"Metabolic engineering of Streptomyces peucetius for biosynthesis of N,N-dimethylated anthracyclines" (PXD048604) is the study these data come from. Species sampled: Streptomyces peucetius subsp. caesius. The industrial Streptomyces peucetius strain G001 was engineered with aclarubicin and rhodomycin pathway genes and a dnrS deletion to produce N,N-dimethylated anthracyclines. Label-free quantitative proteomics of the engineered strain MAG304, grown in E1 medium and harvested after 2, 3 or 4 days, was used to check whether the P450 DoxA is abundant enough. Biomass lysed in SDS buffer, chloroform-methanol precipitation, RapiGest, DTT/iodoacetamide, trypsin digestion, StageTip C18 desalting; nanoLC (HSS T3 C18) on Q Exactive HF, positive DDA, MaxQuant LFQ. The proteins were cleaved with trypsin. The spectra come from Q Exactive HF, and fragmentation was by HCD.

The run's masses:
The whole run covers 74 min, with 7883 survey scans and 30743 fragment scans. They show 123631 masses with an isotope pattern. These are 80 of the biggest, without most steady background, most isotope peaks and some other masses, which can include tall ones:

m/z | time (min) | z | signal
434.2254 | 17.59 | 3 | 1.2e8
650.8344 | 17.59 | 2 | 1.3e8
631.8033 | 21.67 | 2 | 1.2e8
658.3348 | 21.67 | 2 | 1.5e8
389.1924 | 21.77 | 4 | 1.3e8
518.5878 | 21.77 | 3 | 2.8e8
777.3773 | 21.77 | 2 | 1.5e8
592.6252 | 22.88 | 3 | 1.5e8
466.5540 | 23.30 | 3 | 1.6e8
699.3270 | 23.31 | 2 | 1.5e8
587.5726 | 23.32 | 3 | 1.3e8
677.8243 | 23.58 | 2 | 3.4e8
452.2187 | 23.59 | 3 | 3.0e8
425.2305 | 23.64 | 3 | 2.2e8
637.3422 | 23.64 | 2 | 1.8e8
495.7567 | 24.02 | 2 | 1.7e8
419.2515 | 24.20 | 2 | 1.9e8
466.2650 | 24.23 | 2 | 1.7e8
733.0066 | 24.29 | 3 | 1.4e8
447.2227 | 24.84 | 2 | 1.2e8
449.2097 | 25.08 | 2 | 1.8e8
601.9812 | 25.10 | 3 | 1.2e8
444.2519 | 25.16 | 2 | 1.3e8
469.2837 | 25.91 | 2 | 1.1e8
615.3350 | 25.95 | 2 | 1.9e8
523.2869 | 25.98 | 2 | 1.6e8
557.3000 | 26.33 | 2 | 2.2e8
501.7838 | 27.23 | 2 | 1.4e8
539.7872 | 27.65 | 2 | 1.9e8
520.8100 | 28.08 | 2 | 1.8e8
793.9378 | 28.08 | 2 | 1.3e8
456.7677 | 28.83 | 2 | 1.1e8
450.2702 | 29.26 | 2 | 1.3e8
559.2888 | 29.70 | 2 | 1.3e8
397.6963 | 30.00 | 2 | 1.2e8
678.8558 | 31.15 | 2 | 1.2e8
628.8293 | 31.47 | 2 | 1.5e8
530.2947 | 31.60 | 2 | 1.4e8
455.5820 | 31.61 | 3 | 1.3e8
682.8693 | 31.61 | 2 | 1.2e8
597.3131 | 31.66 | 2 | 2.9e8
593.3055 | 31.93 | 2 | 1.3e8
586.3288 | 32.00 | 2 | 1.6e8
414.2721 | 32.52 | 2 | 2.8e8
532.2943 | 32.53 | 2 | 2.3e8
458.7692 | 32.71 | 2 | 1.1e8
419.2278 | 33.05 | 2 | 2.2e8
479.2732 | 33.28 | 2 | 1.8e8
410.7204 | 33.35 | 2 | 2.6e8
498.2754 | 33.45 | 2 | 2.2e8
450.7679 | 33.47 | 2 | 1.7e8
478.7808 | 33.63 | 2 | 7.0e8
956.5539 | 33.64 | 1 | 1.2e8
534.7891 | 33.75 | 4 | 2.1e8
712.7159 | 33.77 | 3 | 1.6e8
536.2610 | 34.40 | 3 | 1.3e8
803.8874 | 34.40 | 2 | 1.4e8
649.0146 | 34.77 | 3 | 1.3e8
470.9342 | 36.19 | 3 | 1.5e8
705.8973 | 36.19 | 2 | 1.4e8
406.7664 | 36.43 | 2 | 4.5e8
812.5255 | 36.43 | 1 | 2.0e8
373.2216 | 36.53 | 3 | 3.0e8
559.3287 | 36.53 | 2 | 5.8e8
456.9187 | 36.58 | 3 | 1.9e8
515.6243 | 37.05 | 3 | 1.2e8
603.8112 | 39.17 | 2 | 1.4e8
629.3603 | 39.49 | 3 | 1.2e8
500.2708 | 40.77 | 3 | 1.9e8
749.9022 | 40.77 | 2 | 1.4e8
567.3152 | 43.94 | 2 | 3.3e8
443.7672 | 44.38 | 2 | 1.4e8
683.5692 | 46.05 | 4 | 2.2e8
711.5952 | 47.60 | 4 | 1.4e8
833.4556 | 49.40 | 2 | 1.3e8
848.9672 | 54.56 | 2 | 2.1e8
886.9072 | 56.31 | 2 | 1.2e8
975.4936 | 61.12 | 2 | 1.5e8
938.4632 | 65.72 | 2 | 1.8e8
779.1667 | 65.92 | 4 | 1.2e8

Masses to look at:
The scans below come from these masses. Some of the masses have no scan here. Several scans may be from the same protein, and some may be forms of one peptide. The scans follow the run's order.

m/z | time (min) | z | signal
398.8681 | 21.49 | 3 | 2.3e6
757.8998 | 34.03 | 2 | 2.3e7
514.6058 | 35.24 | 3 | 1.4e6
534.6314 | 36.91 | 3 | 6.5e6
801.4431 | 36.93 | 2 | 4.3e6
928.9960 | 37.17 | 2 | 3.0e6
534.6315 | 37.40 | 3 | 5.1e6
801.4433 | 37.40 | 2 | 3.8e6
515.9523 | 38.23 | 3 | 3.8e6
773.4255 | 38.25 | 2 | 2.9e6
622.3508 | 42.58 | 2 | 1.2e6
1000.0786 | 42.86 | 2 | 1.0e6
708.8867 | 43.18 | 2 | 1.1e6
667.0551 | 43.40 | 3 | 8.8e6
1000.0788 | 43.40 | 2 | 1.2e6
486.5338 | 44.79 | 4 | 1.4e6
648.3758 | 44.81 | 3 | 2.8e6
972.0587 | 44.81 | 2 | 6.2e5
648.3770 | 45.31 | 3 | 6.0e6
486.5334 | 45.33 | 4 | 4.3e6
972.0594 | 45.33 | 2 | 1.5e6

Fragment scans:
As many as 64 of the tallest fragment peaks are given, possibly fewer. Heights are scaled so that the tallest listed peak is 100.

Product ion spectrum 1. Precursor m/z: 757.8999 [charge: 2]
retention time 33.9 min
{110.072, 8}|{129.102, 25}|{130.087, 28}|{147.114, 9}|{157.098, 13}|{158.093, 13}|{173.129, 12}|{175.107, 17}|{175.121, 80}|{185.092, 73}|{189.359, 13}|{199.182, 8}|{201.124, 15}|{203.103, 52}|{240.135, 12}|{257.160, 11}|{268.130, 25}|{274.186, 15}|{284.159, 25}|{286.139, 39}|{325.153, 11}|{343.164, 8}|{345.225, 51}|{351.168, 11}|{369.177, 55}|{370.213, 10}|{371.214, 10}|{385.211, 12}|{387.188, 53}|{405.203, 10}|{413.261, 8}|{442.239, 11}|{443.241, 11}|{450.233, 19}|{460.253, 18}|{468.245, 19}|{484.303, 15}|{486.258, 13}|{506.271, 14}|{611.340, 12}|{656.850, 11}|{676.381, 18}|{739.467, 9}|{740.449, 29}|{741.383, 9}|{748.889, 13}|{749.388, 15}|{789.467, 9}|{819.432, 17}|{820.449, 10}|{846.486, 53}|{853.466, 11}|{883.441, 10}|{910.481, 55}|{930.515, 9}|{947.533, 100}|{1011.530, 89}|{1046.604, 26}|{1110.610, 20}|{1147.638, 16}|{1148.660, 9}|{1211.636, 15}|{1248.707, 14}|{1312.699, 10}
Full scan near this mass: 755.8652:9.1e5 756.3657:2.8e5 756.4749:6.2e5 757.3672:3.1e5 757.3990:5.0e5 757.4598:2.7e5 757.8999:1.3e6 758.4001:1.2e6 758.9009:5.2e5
Best candidate: TTTTVTGIEM(+15.99)FR(+14.02)K (0.80); else TTTTVTGIE(+14.02)M(+15.99)FRK (0.05)
Interpreted peaks, assuming the first:
129.102  y1-H2O
130.087  y1-NH3
147.114  y1
175.107  a2
185.092  b2-H2O
203.103  b2
286.139  b3-H2O
387.188  b4-H2O
405.203  b4
486.258  b5-H2O
506.271  y8++
611.340  y4
656.850  y11++
676.381  y5-CH4SO
748.889  prec-H2O++
749.388  prec-NH3++
789.467  y6-CH4SO
846.486  y7-CH4SO
853.466  y6
910.481  y7
947.533  y8-CH4SO
1011.530  y8
1046.604  y9-CH4SO
1110.610  y9
1211.636  y10
1248.707  y11-CH4SO
1312.699  y11

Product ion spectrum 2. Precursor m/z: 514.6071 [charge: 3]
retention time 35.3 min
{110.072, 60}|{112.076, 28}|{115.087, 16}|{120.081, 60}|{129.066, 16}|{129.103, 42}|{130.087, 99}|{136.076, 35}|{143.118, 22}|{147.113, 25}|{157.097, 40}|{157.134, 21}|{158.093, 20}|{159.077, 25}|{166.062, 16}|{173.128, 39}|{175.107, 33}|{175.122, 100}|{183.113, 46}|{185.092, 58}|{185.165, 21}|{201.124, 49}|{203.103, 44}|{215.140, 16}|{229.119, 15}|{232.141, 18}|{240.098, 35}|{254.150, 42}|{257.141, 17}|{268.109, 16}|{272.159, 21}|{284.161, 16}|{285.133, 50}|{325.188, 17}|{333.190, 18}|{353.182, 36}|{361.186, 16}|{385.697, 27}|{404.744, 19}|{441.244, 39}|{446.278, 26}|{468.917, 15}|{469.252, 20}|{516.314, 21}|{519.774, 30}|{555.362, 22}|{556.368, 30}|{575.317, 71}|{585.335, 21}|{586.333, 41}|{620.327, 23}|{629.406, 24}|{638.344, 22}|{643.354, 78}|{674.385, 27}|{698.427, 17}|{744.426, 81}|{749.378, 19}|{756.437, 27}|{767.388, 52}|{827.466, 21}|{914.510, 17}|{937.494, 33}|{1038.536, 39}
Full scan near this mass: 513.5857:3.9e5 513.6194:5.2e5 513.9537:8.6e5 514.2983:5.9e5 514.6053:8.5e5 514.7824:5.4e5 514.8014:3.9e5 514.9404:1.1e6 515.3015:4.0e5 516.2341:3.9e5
Best candidate: TTTTVTGIEM(+57.02)FRK (0.70)
Interpreted peaks:
120.081  imm F
129.103  y1-H2O
130.087  y1-NH3
147.113  y1
175.107  a2
185.092  b2-H2O
203.103  b2
254.150  internal-TGI-H2O
272.159  internal-TGI
469.252  y7++
519.774  y8++
638.344  y4
749.378  y5-H2O
767.388  y5
937.494  y7
1038.536  y8

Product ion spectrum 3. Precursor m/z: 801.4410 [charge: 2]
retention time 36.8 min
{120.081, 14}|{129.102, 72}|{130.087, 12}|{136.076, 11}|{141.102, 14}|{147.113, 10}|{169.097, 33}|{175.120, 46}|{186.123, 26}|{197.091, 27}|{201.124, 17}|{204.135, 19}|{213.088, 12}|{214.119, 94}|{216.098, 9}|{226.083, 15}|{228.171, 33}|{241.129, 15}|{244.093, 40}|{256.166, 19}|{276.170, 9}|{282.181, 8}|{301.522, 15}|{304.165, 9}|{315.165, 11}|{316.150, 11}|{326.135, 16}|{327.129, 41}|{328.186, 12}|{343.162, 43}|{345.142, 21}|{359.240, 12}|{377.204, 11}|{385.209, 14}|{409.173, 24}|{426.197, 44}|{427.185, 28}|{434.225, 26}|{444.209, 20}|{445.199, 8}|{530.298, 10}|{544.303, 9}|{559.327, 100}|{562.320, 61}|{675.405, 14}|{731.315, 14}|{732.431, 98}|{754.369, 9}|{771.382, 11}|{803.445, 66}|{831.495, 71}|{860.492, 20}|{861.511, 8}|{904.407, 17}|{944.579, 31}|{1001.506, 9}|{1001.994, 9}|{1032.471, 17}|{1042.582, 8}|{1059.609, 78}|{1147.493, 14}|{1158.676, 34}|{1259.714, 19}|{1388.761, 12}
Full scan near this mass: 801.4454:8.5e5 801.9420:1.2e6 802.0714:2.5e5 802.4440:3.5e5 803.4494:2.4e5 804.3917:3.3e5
Best candidate: VNETVDIVGIKTE(+57.02)K (0.65); else VNETVDIVGIK(+57.02)TEK (0.05)
Interpreted peaks, assuming the first:
129.102  y1-H2O
130.087  y1-NH3
147.113  y1
186.123  a2
197.091  b2-NH3
201.124  internal-TV
214.119  b2
216.098  internal-NE-CO
226.083  internal-NE-H2O
244.093  internal-NE
315.165  a3
316.150  y2-NH3
326.135  b3-NH3
327.129  internal-NET-H2O
328.186  internal-VDI
343.162  b3
345.142  internal-NET
385.209  internal-DIVG
426.197  b4-H2O
427.185  b4-NH3
434.225  y3
444.209  b4
562.320  y4
675.405  y5
732.431  y6
754.369  b7-NH3
771.382  b7
831.495  y7
944.579  y8
1042.582  y9-NH3
1059.609  y9
1158.676  y10
1259.714  y11
1388.761  y12

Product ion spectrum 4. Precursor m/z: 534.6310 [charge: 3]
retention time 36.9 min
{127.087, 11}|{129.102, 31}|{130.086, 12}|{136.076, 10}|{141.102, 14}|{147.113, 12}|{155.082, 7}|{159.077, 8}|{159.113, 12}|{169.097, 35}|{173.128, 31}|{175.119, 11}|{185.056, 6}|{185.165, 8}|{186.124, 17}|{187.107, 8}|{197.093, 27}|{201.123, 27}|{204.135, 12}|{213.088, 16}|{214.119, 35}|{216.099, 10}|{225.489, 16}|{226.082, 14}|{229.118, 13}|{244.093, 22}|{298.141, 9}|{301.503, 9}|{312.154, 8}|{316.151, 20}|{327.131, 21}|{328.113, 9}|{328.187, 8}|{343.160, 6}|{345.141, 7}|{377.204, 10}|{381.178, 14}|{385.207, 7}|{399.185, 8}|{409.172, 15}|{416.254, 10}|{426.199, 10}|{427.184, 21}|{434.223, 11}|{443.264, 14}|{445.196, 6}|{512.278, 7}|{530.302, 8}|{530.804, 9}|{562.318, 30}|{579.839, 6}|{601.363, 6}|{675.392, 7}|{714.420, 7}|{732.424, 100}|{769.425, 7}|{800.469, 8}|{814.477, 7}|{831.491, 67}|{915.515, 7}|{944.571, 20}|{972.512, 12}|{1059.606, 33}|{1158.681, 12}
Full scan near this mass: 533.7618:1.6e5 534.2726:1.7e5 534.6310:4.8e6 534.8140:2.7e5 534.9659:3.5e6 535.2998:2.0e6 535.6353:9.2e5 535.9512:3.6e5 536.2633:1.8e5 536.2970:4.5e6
Best candidate: VNETVDIVGIK(+57.02)TEK (0.45); else VNETVDIVGIKTE(+57.02)K (0.15); else VNETVDIVGIKTEK(+57.02) (0.10)
Interpreted peaks, assuming the first:
129.102  y1-H2O
130.086  y1-NH3
147.113  y1
173.128  internal-TV-CO
186.124  a2
197.093  b2-NH3
201.123  internal-TV
214.119  b2
216.099  internal-NE-CO
226.082  internal-NE-H2O
229.118  internal-DI
244.093  internal-NE
298.141  internal-TVD-H2O
316.151  internal-TVD
327.131  internal-NET-H2O
328.187  internal-VDI
343.160  b3
345.141  internal-NET
377.204  y3
385.207  internal-DIVG
416.254  y7++
426.199  b4-H2O
427.184  b4-NH3
530.302  y9++
530.804  y9++ 13C
562.318  y4
579.839  y10++
675.392  y5
714.420  y6-H2O
732.424  y6
814.477  y7-NH3
831.491  y7
944.571  y8
1059.606  y9
1158.681  y10

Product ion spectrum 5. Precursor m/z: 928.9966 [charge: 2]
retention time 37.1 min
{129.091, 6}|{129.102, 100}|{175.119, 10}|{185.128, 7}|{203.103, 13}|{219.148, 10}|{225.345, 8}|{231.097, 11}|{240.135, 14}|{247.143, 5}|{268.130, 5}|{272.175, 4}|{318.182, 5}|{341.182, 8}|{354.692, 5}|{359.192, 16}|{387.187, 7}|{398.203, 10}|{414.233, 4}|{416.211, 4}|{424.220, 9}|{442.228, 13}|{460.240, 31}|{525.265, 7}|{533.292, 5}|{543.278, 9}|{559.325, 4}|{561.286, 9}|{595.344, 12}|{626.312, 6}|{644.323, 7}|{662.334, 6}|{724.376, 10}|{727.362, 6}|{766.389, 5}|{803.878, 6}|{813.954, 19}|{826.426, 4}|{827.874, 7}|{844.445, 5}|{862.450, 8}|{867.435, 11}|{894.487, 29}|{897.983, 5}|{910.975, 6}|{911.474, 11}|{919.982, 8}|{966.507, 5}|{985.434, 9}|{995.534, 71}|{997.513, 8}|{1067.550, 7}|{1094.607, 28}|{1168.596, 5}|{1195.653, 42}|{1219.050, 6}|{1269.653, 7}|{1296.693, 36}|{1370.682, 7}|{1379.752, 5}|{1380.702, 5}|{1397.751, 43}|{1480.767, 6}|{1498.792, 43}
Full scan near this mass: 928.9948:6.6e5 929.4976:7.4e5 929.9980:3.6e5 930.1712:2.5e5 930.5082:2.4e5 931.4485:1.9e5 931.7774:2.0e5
Best candidate: TEKTTTTVTGIEMFR(+14.02)K (0.80); else TEKTTTTVTGIE(+14.02)MFRK (0.05)
Interpreted peaks, assuming the first:
129.102  y1-H2O
203.103  a2
231.097  b2
341.182  b3-H2O
359.192  b3
442.228  b4-H2O
460.240  b4
533.292  a5
543.278  b5-H2O
561.286  b5
595.344  y4
644.323  b6-H2O
662.334  b6
724.376  y5
813.954  y14++
844.445  b8-H2O
862.450  b8
894.487  y7
919.982  prec-H2O++
995.534  y8
1094.607  y9
1195.653  y10
1296.693  y11
1397.751  y12
1498.792  y13

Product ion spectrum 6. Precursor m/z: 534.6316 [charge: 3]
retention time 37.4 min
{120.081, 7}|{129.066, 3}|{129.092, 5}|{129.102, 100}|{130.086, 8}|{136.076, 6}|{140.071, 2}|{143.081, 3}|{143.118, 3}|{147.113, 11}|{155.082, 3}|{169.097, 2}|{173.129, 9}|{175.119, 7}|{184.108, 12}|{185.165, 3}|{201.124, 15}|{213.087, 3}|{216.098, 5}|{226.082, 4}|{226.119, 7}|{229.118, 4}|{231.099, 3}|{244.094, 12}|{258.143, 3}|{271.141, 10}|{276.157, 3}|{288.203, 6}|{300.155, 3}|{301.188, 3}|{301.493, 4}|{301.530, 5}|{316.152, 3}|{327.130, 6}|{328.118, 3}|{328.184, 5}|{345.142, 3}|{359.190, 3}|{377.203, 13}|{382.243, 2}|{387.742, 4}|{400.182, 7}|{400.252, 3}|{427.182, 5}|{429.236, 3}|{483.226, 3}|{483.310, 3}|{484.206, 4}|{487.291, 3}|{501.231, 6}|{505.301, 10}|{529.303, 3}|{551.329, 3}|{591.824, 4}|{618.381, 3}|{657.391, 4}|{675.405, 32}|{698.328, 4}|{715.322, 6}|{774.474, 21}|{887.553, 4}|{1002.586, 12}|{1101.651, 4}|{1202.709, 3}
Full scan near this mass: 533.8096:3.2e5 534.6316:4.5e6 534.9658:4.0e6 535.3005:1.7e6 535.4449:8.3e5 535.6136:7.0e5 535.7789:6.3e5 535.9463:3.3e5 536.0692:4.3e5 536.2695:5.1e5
Best candidate: (+57.02)-VNETVDIVGIKTEK (0.70)
Interpreted peaks:
129.102  a1
130.086  y1-NH3
147.113  y1
173.129  internal-TV-CO
201.124  internal-TV
213.087  internal-ET-H2O
216.098  internal-NE-CO
226.082  internal-NE-H2O
229.118  internal-DI
231.099  internal-ET
244.094  internal-NE
258.143  y2-H2O
271.141  b2
276.157  y2
316.152  internal-TVD
327.130  internal-NET-H2O
345.142  internal-NET
359.190  y3-H2O
377.203  y3
387.742  y7++
400.182  b3
429.236  internal-TVDI
483.226  b4-H2O
484.206  b4-NH3
487.291  y4-H2O
501.231  b4
505.301  y4
551.329  y10++
618.381  y5
657.391  y6-H2O
675.405  y6
715.322  b6
774.474  y7
887.553  y8
1002.586  y9
1101.651  y10
1202.709  y11

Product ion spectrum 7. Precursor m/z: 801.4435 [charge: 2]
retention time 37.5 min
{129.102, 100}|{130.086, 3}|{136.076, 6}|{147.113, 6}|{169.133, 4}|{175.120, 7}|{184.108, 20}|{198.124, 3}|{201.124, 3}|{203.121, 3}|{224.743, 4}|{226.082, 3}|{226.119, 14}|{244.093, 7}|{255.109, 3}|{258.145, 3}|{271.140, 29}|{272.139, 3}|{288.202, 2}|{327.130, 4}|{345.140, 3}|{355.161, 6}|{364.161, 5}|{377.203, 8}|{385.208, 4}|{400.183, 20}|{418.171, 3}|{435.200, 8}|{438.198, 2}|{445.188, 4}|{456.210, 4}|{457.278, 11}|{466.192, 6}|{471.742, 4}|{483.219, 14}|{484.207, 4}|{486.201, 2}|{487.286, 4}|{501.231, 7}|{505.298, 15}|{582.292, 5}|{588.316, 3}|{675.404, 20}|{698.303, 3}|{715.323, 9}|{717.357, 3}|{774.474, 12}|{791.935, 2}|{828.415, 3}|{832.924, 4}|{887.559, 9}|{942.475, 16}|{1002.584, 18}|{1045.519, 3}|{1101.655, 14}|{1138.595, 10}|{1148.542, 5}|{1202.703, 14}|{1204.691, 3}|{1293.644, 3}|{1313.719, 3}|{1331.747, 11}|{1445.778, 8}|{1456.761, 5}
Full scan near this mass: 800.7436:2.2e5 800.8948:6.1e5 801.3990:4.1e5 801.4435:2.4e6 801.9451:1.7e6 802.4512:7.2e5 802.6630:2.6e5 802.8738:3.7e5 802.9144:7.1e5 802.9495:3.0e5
Best candidate: (+57.02)-VNETVDIVGIKTEK (0.85)
Interpreted peaks:
129.102  a1
130.086  y1-NH3
147.113  y1
201.124  internal-TV
226.082  internal-NE-H2O
244.093  internal-NE
258.145  y2-H2O
271.140  b2
327.130  internal-NET-H2O
345.140  internal-NET
377.203  y3
385.208  internal-DIVG
400.183  b3
483.219  b4-H2O
484.207  b4-NH3
487.286  y4-H2O
501.231  b4
505.298  y4
582.292  b5-H2O
675.404  y6
698.303  b6-NH3
715.323  b6
774.474  y7
828.415  b7
887.559  y8
1002.584  y9
1101.655  y10
1202.703  y11
1313.719  y12-H2O
1331.747  y12
1445.778  y13

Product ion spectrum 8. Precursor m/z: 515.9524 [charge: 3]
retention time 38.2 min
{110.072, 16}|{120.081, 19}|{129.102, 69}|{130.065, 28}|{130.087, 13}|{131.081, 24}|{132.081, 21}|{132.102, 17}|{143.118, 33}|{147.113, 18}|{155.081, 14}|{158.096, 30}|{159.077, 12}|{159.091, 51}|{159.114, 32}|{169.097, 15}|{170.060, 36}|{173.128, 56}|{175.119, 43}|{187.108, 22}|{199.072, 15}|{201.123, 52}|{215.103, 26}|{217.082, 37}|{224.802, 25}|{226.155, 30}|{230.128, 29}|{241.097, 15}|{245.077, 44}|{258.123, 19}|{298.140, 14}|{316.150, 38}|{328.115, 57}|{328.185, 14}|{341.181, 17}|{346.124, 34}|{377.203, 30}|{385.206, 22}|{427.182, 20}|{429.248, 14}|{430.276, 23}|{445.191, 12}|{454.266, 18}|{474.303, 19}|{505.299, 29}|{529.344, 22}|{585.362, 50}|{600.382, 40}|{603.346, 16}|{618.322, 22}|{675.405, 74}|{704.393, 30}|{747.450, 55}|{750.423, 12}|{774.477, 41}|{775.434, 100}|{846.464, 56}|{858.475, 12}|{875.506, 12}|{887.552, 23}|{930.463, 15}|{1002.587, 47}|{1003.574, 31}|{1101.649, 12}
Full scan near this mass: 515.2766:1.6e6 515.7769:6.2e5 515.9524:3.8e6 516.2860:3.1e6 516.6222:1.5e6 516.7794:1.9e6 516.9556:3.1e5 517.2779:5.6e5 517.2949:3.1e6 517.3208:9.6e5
Compared with scan 7, the neutral mass is about 56.04 Da lighter. Recurring here: scan 7's y1, y3, y4, y6, y7, y8, y9 and y10. Moved by the same mass: that scan's b2 to 215.103, b4 to 445.191.
Best candidate: VN(+0.98)ETVDIVGIKTEK (0.98)
Interpreted peaks:
129.102  y1-H2O
130.087  y1-NH3
147.113  y1
187.108  a2
215.103  b2
316.150  a3
328.115  internal-N(+0.98)ET-H2O
328.185  internal-VDI
346.124  internal-N(+0.98)ET
377.203  y3
385.206  internal-DIVG
427.182  b4-H2O
445.191  b4
505.299  y4
675.405  y6
774.477  y7
887.552  y8
1002.587  y9
1101.649  y10

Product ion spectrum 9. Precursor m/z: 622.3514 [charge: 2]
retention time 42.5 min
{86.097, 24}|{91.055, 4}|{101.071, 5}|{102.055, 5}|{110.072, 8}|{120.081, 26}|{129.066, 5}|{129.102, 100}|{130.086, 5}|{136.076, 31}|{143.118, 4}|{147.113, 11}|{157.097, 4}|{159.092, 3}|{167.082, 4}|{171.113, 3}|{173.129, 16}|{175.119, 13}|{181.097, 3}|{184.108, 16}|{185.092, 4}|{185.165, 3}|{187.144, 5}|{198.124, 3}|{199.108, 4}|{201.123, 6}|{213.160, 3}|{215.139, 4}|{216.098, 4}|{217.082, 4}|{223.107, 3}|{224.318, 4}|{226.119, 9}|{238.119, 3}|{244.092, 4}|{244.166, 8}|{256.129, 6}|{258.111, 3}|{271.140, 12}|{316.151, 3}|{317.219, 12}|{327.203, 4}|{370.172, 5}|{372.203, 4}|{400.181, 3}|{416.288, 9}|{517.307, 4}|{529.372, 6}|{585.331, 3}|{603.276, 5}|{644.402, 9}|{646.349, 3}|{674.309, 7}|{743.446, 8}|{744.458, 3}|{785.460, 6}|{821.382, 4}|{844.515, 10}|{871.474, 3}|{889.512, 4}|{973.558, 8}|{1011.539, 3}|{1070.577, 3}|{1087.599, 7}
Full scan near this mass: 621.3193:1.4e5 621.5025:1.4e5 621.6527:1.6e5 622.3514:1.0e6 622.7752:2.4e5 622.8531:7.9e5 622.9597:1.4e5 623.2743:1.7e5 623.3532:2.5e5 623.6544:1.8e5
Compared with scan 7, this peptide measures about 358.18 Da lighter. Recurring here: scan 7's b2, b3 and y1. Shifted by that mass: scan 7's y6 to 317.219 (y3 here), y7 to 416.288 (y4 here), y8 to 529.372 (y5 here), y9 to 644.402 (y6 here), y11 to 844.515 (y8 here).
Best candidate: (+57.02)-VNETVDIVGIK (0.90)
Interpreted peaks:
86.097  imm L/I
102.055  imm E
129.102  a1
130.086  y1-NH3
143.118  internal-GI-CO
147.113  y1
157.097  b1
171.113  internal-GI
173.129  internal-TV-CO
185.165  internal-IV-CO
201.123  internal-TV
213.160  internal-IV
216.098  internal-NE-CO
244.092  internal-NE
271.140  b2
316.151  internal-TVD
317.219  y3
400.181  b3
416.288  y4
529.372  y5
644.402  y6
844.515  y8
973.558  y9
1070.577  y10-NH3
1087.599  y10

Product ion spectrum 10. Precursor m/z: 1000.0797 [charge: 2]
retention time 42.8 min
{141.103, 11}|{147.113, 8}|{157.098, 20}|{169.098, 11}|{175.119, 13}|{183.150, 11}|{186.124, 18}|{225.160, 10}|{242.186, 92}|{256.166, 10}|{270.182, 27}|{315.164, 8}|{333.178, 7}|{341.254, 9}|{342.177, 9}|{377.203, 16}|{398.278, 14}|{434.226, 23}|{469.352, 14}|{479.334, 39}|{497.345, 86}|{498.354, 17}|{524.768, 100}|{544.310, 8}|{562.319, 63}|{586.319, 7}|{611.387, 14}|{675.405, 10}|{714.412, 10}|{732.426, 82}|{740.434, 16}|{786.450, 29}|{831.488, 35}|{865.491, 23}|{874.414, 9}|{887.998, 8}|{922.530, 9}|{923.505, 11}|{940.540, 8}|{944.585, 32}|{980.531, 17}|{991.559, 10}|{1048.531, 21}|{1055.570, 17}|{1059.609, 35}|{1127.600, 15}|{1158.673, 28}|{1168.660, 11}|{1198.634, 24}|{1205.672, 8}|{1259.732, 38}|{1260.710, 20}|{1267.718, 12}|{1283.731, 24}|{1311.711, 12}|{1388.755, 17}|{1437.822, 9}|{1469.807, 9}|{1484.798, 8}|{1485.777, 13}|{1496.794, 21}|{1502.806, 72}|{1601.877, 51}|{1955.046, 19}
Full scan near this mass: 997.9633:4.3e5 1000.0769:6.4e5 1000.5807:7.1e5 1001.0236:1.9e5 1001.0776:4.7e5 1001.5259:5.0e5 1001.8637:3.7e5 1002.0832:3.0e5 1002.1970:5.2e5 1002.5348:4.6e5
Best candidate: GVLKVNETVDIVGIKTE(+57.02)K (0.80); else GVLKVNETVDIVGIKTEK(+57.02) (0.05)
Interpreted peaks, assuming the first:
147.113  y1
157.098  b2
242.186  a3
270.182  b3
315.164  y2-H2O
333.178  y2
341.254  internal-VLK
398.278  b4
434.226  y3
469.352  a5
479.334  b5-H2O
497.345  b5
544.310  y4-H2O
562.319  y4
611.387  b6
675.405  y5
714.412  y6-H2O
732.426  y6
740.434  b7
831.488  y7
865.491  y15++
922.530  b9-H2O
940.540  b9
944.585  y8
991.559  prec-NH3++
1055.570  b10
1059.609  y9
1158.673  y10
1168.660  b11
1259.732  y11
1267.718  b12
1388.755  y12
1437.822  b14
1484.798  y13-H2O
1485.777  y13-NH3
1502.806  y13
1601.877  y14

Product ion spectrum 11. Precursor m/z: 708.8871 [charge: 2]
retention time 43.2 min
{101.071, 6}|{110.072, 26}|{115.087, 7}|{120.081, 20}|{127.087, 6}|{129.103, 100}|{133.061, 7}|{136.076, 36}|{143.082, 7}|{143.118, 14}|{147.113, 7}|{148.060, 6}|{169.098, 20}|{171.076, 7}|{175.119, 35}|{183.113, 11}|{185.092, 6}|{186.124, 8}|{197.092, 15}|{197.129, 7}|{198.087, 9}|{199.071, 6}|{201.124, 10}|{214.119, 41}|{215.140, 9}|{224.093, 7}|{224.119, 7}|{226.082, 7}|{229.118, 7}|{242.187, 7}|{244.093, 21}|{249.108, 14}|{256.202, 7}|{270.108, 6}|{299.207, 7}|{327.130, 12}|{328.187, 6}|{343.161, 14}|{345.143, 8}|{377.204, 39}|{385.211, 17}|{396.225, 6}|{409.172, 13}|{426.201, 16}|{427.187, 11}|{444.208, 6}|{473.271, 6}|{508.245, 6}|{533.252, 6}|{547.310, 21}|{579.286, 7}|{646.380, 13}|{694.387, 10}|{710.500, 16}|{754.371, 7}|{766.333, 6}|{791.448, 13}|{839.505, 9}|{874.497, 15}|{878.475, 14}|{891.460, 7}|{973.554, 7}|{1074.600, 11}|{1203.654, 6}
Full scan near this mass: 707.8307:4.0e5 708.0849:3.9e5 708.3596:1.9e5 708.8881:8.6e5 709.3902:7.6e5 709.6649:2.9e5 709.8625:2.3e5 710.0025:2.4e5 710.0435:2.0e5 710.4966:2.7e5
Best candidate: VNETVDIVGIKTE (0.99)
Interpreted peaks:
148.060  y1
186.124  a2
197.092  b2-NH3
214.119  b2
249.108  y2
299.207  internal-GIK
327.130  internal-NET-H2O
328.187  internal-VDI
343.161  b3
345.143  internal-NET
377.204  y3
385.211  internal-DIVG
426.201  b4-H2O
427.187  b4-NH3
444.208  b4
547.310  y5
646.380  y6
754.371  b7-NH3
874.497  y8
973.554  y9
1074.600  y10
1203.654  y11

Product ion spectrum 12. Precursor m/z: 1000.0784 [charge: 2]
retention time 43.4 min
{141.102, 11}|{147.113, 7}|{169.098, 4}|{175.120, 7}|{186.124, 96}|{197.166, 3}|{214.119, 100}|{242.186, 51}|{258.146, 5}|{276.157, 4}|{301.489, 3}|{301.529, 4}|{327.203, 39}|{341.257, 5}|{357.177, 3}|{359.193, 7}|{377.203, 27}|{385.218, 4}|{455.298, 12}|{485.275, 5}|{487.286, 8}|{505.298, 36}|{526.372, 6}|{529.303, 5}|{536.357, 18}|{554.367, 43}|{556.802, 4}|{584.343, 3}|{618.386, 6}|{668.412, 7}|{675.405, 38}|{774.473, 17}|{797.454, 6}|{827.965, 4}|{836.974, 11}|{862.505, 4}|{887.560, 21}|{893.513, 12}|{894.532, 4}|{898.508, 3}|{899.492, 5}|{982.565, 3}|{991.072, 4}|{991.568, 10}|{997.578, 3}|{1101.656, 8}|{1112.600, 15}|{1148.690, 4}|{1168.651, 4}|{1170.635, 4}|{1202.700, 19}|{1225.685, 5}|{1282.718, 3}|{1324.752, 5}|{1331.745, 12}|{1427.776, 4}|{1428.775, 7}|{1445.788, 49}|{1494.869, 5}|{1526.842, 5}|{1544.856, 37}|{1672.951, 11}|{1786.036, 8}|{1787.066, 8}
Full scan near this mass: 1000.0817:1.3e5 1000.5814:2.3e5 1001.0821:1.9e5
Compared with scan 7, the neutral mass is about 397.27 Da heavier. Shared peaks include scan 7's y4, y6, y7, y8, y10, y11, y12 and y13. Moved by the same mass: that scan's b2 to 668.412 (b6 here), b3 to 797.454 (b7 here), b4 to 898.508 (b8 here), b6 to 1112.600 (b10 here), b7 to 1225.685 (b11 here).
Best candidate: (+57.02)-GVLKVNETVDIVGIKTEK (0.70)
Interpreted peaks:
147.113  y1
186.124  a2
214.119  b2
242.186  internal-LK
258.146  y2-H2O
276.157  y2
327.203  b3
341.257  internal-VLK
359.193  y3-H2O
377.203  y3
455.298  b4
487.286  y4-H2O
505.298  y4
526.372  a5
536.357  b5-H2O
554.367  b5
556.802  b10++
618.386  y5
668.412  b6
675.405  y6
774.473  y7
797.454  b7
836.974  y15++
862.505  b16++
887.560  y8
893.513  y16++
898.508  b8
991.072  prec-H2O++
991.568  prec-NH3++
997.578  b9
1101.656  y10
1112.600  b10
1202.700  y11
1225.685  b11
1324.752  b12
1331.745  y12
1427.776  y13-H2O
1428.775  y13-NH3
1445.788  y13
1494.869  b14
1526.842  y14-H2O
1544.856  y14
1672.951  y15
1786.036  y16

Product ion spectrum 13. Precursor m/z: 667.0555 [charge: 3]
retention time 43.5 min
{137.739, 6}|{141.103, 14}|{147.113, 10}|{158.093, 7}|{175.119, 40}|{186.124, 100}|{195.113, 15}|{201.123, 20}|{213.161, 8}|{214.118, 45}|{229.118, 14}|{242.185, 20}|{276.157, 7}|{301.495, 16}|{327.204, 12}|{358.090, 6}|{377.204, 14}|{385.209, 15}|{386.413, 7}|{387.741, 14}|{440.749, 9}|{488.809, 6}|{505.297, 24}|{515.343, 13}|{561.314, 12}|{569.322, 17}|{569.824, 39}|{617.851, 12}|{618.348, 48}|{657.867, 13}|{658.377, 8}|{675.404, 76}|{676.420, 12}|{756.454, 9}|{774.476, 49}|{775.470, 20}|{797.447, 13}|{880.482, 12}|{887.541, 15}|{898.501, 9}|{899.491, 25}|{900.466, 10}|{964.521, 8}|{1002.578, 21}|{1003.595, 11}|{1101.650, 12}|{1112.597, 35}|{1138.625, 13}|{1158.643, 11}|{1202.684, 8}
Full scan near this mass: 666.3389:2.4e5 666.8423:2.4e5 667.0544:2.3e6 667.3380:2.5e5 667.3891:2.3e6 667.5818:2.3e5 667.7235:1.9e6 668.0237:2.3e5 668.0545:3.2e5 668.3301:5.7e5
Compared with scan 7, this peptide measures about 397.27 Da heavier. The peaks in common include scan 7's y3, y4, y6, y7, y8, y9, y10 and y11. Shifted by that mass: scan 7's b3 to 797.447 (b7 here), b4 to 898.501 (b8 here), b6 to 1112.597 (b10 here).
Best candidate: (+57.02)-GVLKVNETVDIVGIKTEK (0.70)
Interpreted peaks:
147.113  y1
186.124  a2
201.123  internal-TV
213.161  internal-VL
214.118  b2
229.118  internal-DI
242.185  internal-LK
276.157  y2
327.204  b3
377.204  y3
385.209  internal-DIVG
387.741  y7++
440.749  b8-H2O++
505.297  y4
657.867  y12-NH3++
658.377  y6-NH3
675.404  y6
756.454  y7-H2O
774.476  y7
797.447  b7
880.482  b8-H2O
887.541  y8
898.501  b8
1002.578  y9
1101.650  y10
1112.597  b10
1202.684  y11

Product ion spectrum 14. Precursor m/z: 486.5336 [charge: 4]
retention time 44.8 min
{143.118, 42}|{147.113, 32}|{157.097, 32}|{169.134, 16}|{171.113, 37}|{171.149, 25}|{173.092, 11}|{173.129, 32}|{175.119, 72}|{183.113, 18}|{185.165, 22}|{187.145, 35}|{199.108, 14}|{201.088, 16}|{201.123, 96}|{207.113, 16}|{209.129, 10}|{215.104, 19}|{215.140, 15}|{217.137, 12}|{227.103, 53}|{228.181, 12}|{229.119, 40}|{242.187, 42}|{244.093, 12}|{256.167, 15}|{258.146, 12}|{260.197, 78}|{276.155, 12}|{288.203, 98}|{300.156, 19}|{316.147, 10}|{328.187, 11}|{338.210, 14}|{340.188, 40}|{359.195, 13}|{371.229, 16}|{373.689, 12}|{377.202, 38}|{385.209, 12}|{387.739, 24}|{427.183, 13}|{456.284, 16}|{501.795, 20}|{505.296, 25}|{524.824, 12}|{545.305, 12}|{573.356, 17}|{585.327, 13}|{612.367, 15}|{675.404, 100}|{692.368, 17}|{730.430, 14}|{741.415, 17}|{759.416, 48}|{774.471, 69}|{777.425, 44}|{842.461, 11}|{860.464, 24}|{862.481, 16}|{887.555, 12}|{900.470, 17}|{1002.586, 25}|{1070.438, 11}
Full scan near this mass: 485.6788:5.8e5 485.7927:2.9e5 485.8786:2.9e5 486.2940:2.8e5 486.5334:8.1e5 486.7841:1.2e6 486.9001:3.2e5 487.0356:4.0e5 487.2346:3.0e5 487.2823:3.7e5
Relative to scan 8, the neutral mass is about 397.27 Da heavier. Shared peaks include scan 8's y1, y3, y4, y6, y7, y8 and y9. Shifted by that mass: that scan's b2 to 612.367 (b6 here), b4 to 842.461 (b8 here).
Best candidate: GVLKVN(+0.98)ETVDIVGIKTEK (0.95)
Interpreted peaks:
147.113  y1
157.097  b2
242.187  a3
258.146  y2-H2O
276.155  y2
316.147  internal-TVD
328.187  internal-VDI
338.210  y6++
359.195  y3-H2O
377.202  y3
385.209  internal-DIVG
387.739  y7++
456.284  internal-LKVN(+0.98)
501.795  y9++
505.296  y4
585.327  b11++
612.367  b6
675.404  y6
741.415  b7
774.471  y7
842.461  b8
887.555  y8
1002.586  y9

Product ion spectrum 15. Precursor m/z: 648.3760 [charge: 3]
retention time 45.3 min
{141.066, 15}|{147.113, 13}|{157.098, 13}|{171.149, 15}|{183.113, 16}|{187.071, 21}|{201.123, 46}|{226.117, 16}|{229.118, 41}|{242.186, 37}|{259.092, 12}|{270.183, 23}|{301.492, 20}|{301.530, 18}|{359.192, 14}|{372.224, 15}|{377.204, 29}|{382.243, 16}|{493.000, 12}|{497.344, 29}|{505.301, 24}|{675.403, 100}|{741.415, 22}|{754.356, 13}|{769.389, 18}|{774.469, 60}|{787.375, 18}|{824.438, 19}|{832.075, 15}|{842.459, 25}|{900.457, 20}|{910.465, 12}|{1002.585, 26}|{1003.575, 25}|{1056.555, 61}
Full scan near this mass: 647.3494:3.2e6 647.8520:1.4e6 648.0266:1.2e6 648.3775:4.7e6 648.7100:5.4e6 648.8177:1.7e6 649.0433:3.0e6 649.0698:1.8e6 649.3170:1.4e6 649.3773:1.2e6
Same neutral mass as scan 14, at another charge and at about the same time. Recurring here: that scan's b7, b8, y1, y3, y4, y6, y7 and y9.
Best candidate: GVLKVN(+0.98)ETVDIVGIKTEK (0.95)
Interpreted peaks:
147.113  y1
157.098  b2
183.113  internal-TV-H2O
201.123  internal-TV
229.118  internal-DI
242.186  a3
270.183  b3
359.192  y3-H2O
377.204  y3
497.344  b5
505.301  y4
675.403  y6
741.415  b7
774.469  y7
824.438  b8-H2O
842.459  b8
1002.585  y9
1056.555  b10

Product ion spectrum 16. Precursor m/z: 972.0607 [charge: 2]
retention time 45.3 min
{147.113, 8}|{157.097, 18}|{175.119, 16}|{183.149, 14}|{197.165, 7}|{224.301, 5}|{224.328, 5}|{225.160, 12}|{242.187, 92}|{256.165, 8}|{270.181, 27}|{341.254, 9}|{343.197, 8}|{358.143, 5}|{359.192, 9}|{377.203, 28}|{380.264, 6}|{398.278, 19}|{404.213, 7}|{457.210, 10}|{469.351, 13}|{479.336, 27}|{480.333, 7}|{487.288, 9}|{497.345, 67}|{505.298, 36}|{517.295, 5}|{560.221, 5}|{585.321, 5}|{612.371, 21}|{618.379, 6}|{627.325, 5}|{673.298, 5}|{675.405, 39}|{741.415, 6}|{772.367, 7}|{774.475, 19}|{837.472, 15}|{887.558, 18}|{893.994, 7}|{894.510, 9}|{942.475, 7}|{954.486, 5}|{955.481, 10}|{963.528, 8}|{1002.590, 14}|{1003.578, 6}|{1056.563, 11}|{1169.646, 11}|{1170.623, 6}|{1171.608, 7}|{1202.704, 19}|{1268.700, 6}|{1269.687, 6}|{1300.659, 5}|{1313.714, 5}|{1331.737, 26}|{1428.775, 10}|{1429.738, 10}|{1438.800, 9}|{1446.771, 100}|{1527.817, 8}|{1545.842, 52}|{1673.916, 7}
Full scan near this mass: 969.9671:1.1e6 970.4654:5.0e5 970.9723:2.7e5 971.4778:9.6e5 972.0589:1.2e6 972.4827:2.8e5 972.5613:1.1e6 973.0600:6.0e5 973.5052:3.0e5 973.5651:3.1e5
The same neutral mass as scan 15, at another charge and at about the same time. Shared peaks include that scan's b7, b10, y1, y3, y4, y6, y7 and y9.
Best candidate: GVLKVN(+0.98)ETVDIVGIKTEK (0.99)
Interpreted peaks:
147.113  y1
157.097  b2
242.187  a3
270.181  b3
341.254  internal-VLK
343.197  internal-KVN(+0.98)
359.192  y3-H2O
377.203  y3
380.264  b4-H2O
398.278  b4
469.351  a5
479.336  b5-H2O
487.288  y4-H2O
497.345  b5
505.298  y4
585.321  b11++
612.371  b6
618.379  y5
675.405  y6
741.415  b7
774.475  y7
837.472  y15++
887.558  y8
1002.590  y9
1056.563  b10
1169.646  b11
1202.704  y11
1268.700  b12
1313.714  y12-H2O
1331.737  y12
1428.775  y13-H2O
1429.738  y13-NH3
1438.800  b14
1446.771  y13
1527.817  y14-H2O
1545.842  y14
1673.916  y15

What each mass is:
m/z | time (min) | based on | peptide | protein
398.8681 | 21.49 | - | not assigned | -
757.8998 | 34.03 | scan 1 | TTTTVTGIEM(+15.99)FR(+14.02)K (site uncertain) | tuf
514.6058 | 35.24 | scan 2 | TTTTVTGIEM(+57.02)FRK (uncertain) | tuf, if the peptide is right
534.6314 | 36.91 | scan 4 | VNETVDIVGIK(+57.02)TEK (only a guess) | tuf, if the peptide is right
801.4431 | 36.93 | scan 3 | VNETVDIVGIKTE(+57.02)K (uncertain) | tuf, if the peptide is right
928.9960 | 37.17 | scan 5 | TEKTTTTVTGIEMFR(+14.02)K (site uncertain) | tuf
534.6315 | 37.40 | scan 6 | (+57.02)-VNETVDIVGIKTEK (uncertain) | tuf, if the peptide is right
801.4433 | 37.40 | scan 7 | (+57.02)-VNETVDIVGIKTEK | tuf
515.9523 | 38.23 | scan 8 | VN(+0.98)ETVDIVGIKTEK | tuf
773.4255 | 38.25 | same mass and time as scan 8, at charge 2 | VN(+0.98)ETVDIVGIKTEK | tuf
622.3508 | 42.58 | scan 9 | (+57.02)-VNETVDIVGIK | tuf
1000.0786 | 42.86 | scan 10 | GVLKVNETVDIVGIKTE(+57.02)K (site uncertain) | tuf
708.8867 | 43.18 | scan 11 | VNETVDIVGIKTE | tuf
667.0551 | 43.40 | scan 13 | (+57.02)-GVLKVNETVDIVGIKTEK (uncertain) | tuf, if the peptide is right
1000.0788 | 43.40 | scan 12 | (+57.02)-GVLKVNETVDIVGIKTEK (uncertain) | tuf, if the peptide is right
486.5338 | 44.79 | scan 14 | GVLKVN(+0.98)ETVDIVGIKTEK | tuf
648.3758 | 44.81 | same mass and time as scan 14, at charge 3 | GVLKVN(+0.98)ETVDIVGIKTEK | tuf
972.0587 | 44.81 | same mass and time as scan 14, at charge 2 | GVLKVN(+0.98)ETVDIVGIKTEK | tuf
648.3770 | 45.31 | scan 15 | GVLKVN(+0.98)ETVDIVGIKTEK | tuf
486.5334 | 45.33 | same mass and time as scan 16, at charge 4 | GVLKVN(+0.98)ETVDIVGIKTEK | tuf
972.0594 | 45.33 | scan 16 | GVLKVN(+0.98)ETVDIVGIKTEK | tuf

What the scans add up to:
- Scans 1, 5, 7, 8, 9, 10, 11, 14, 15 and 16: 6 peptides of Elongation factor Tu (tuf, A0ABY6ICY7). These scans cover residues 237-267 of its 397 residues. Scans 2, 3, 4, 6, 12 and 13 may belong here too.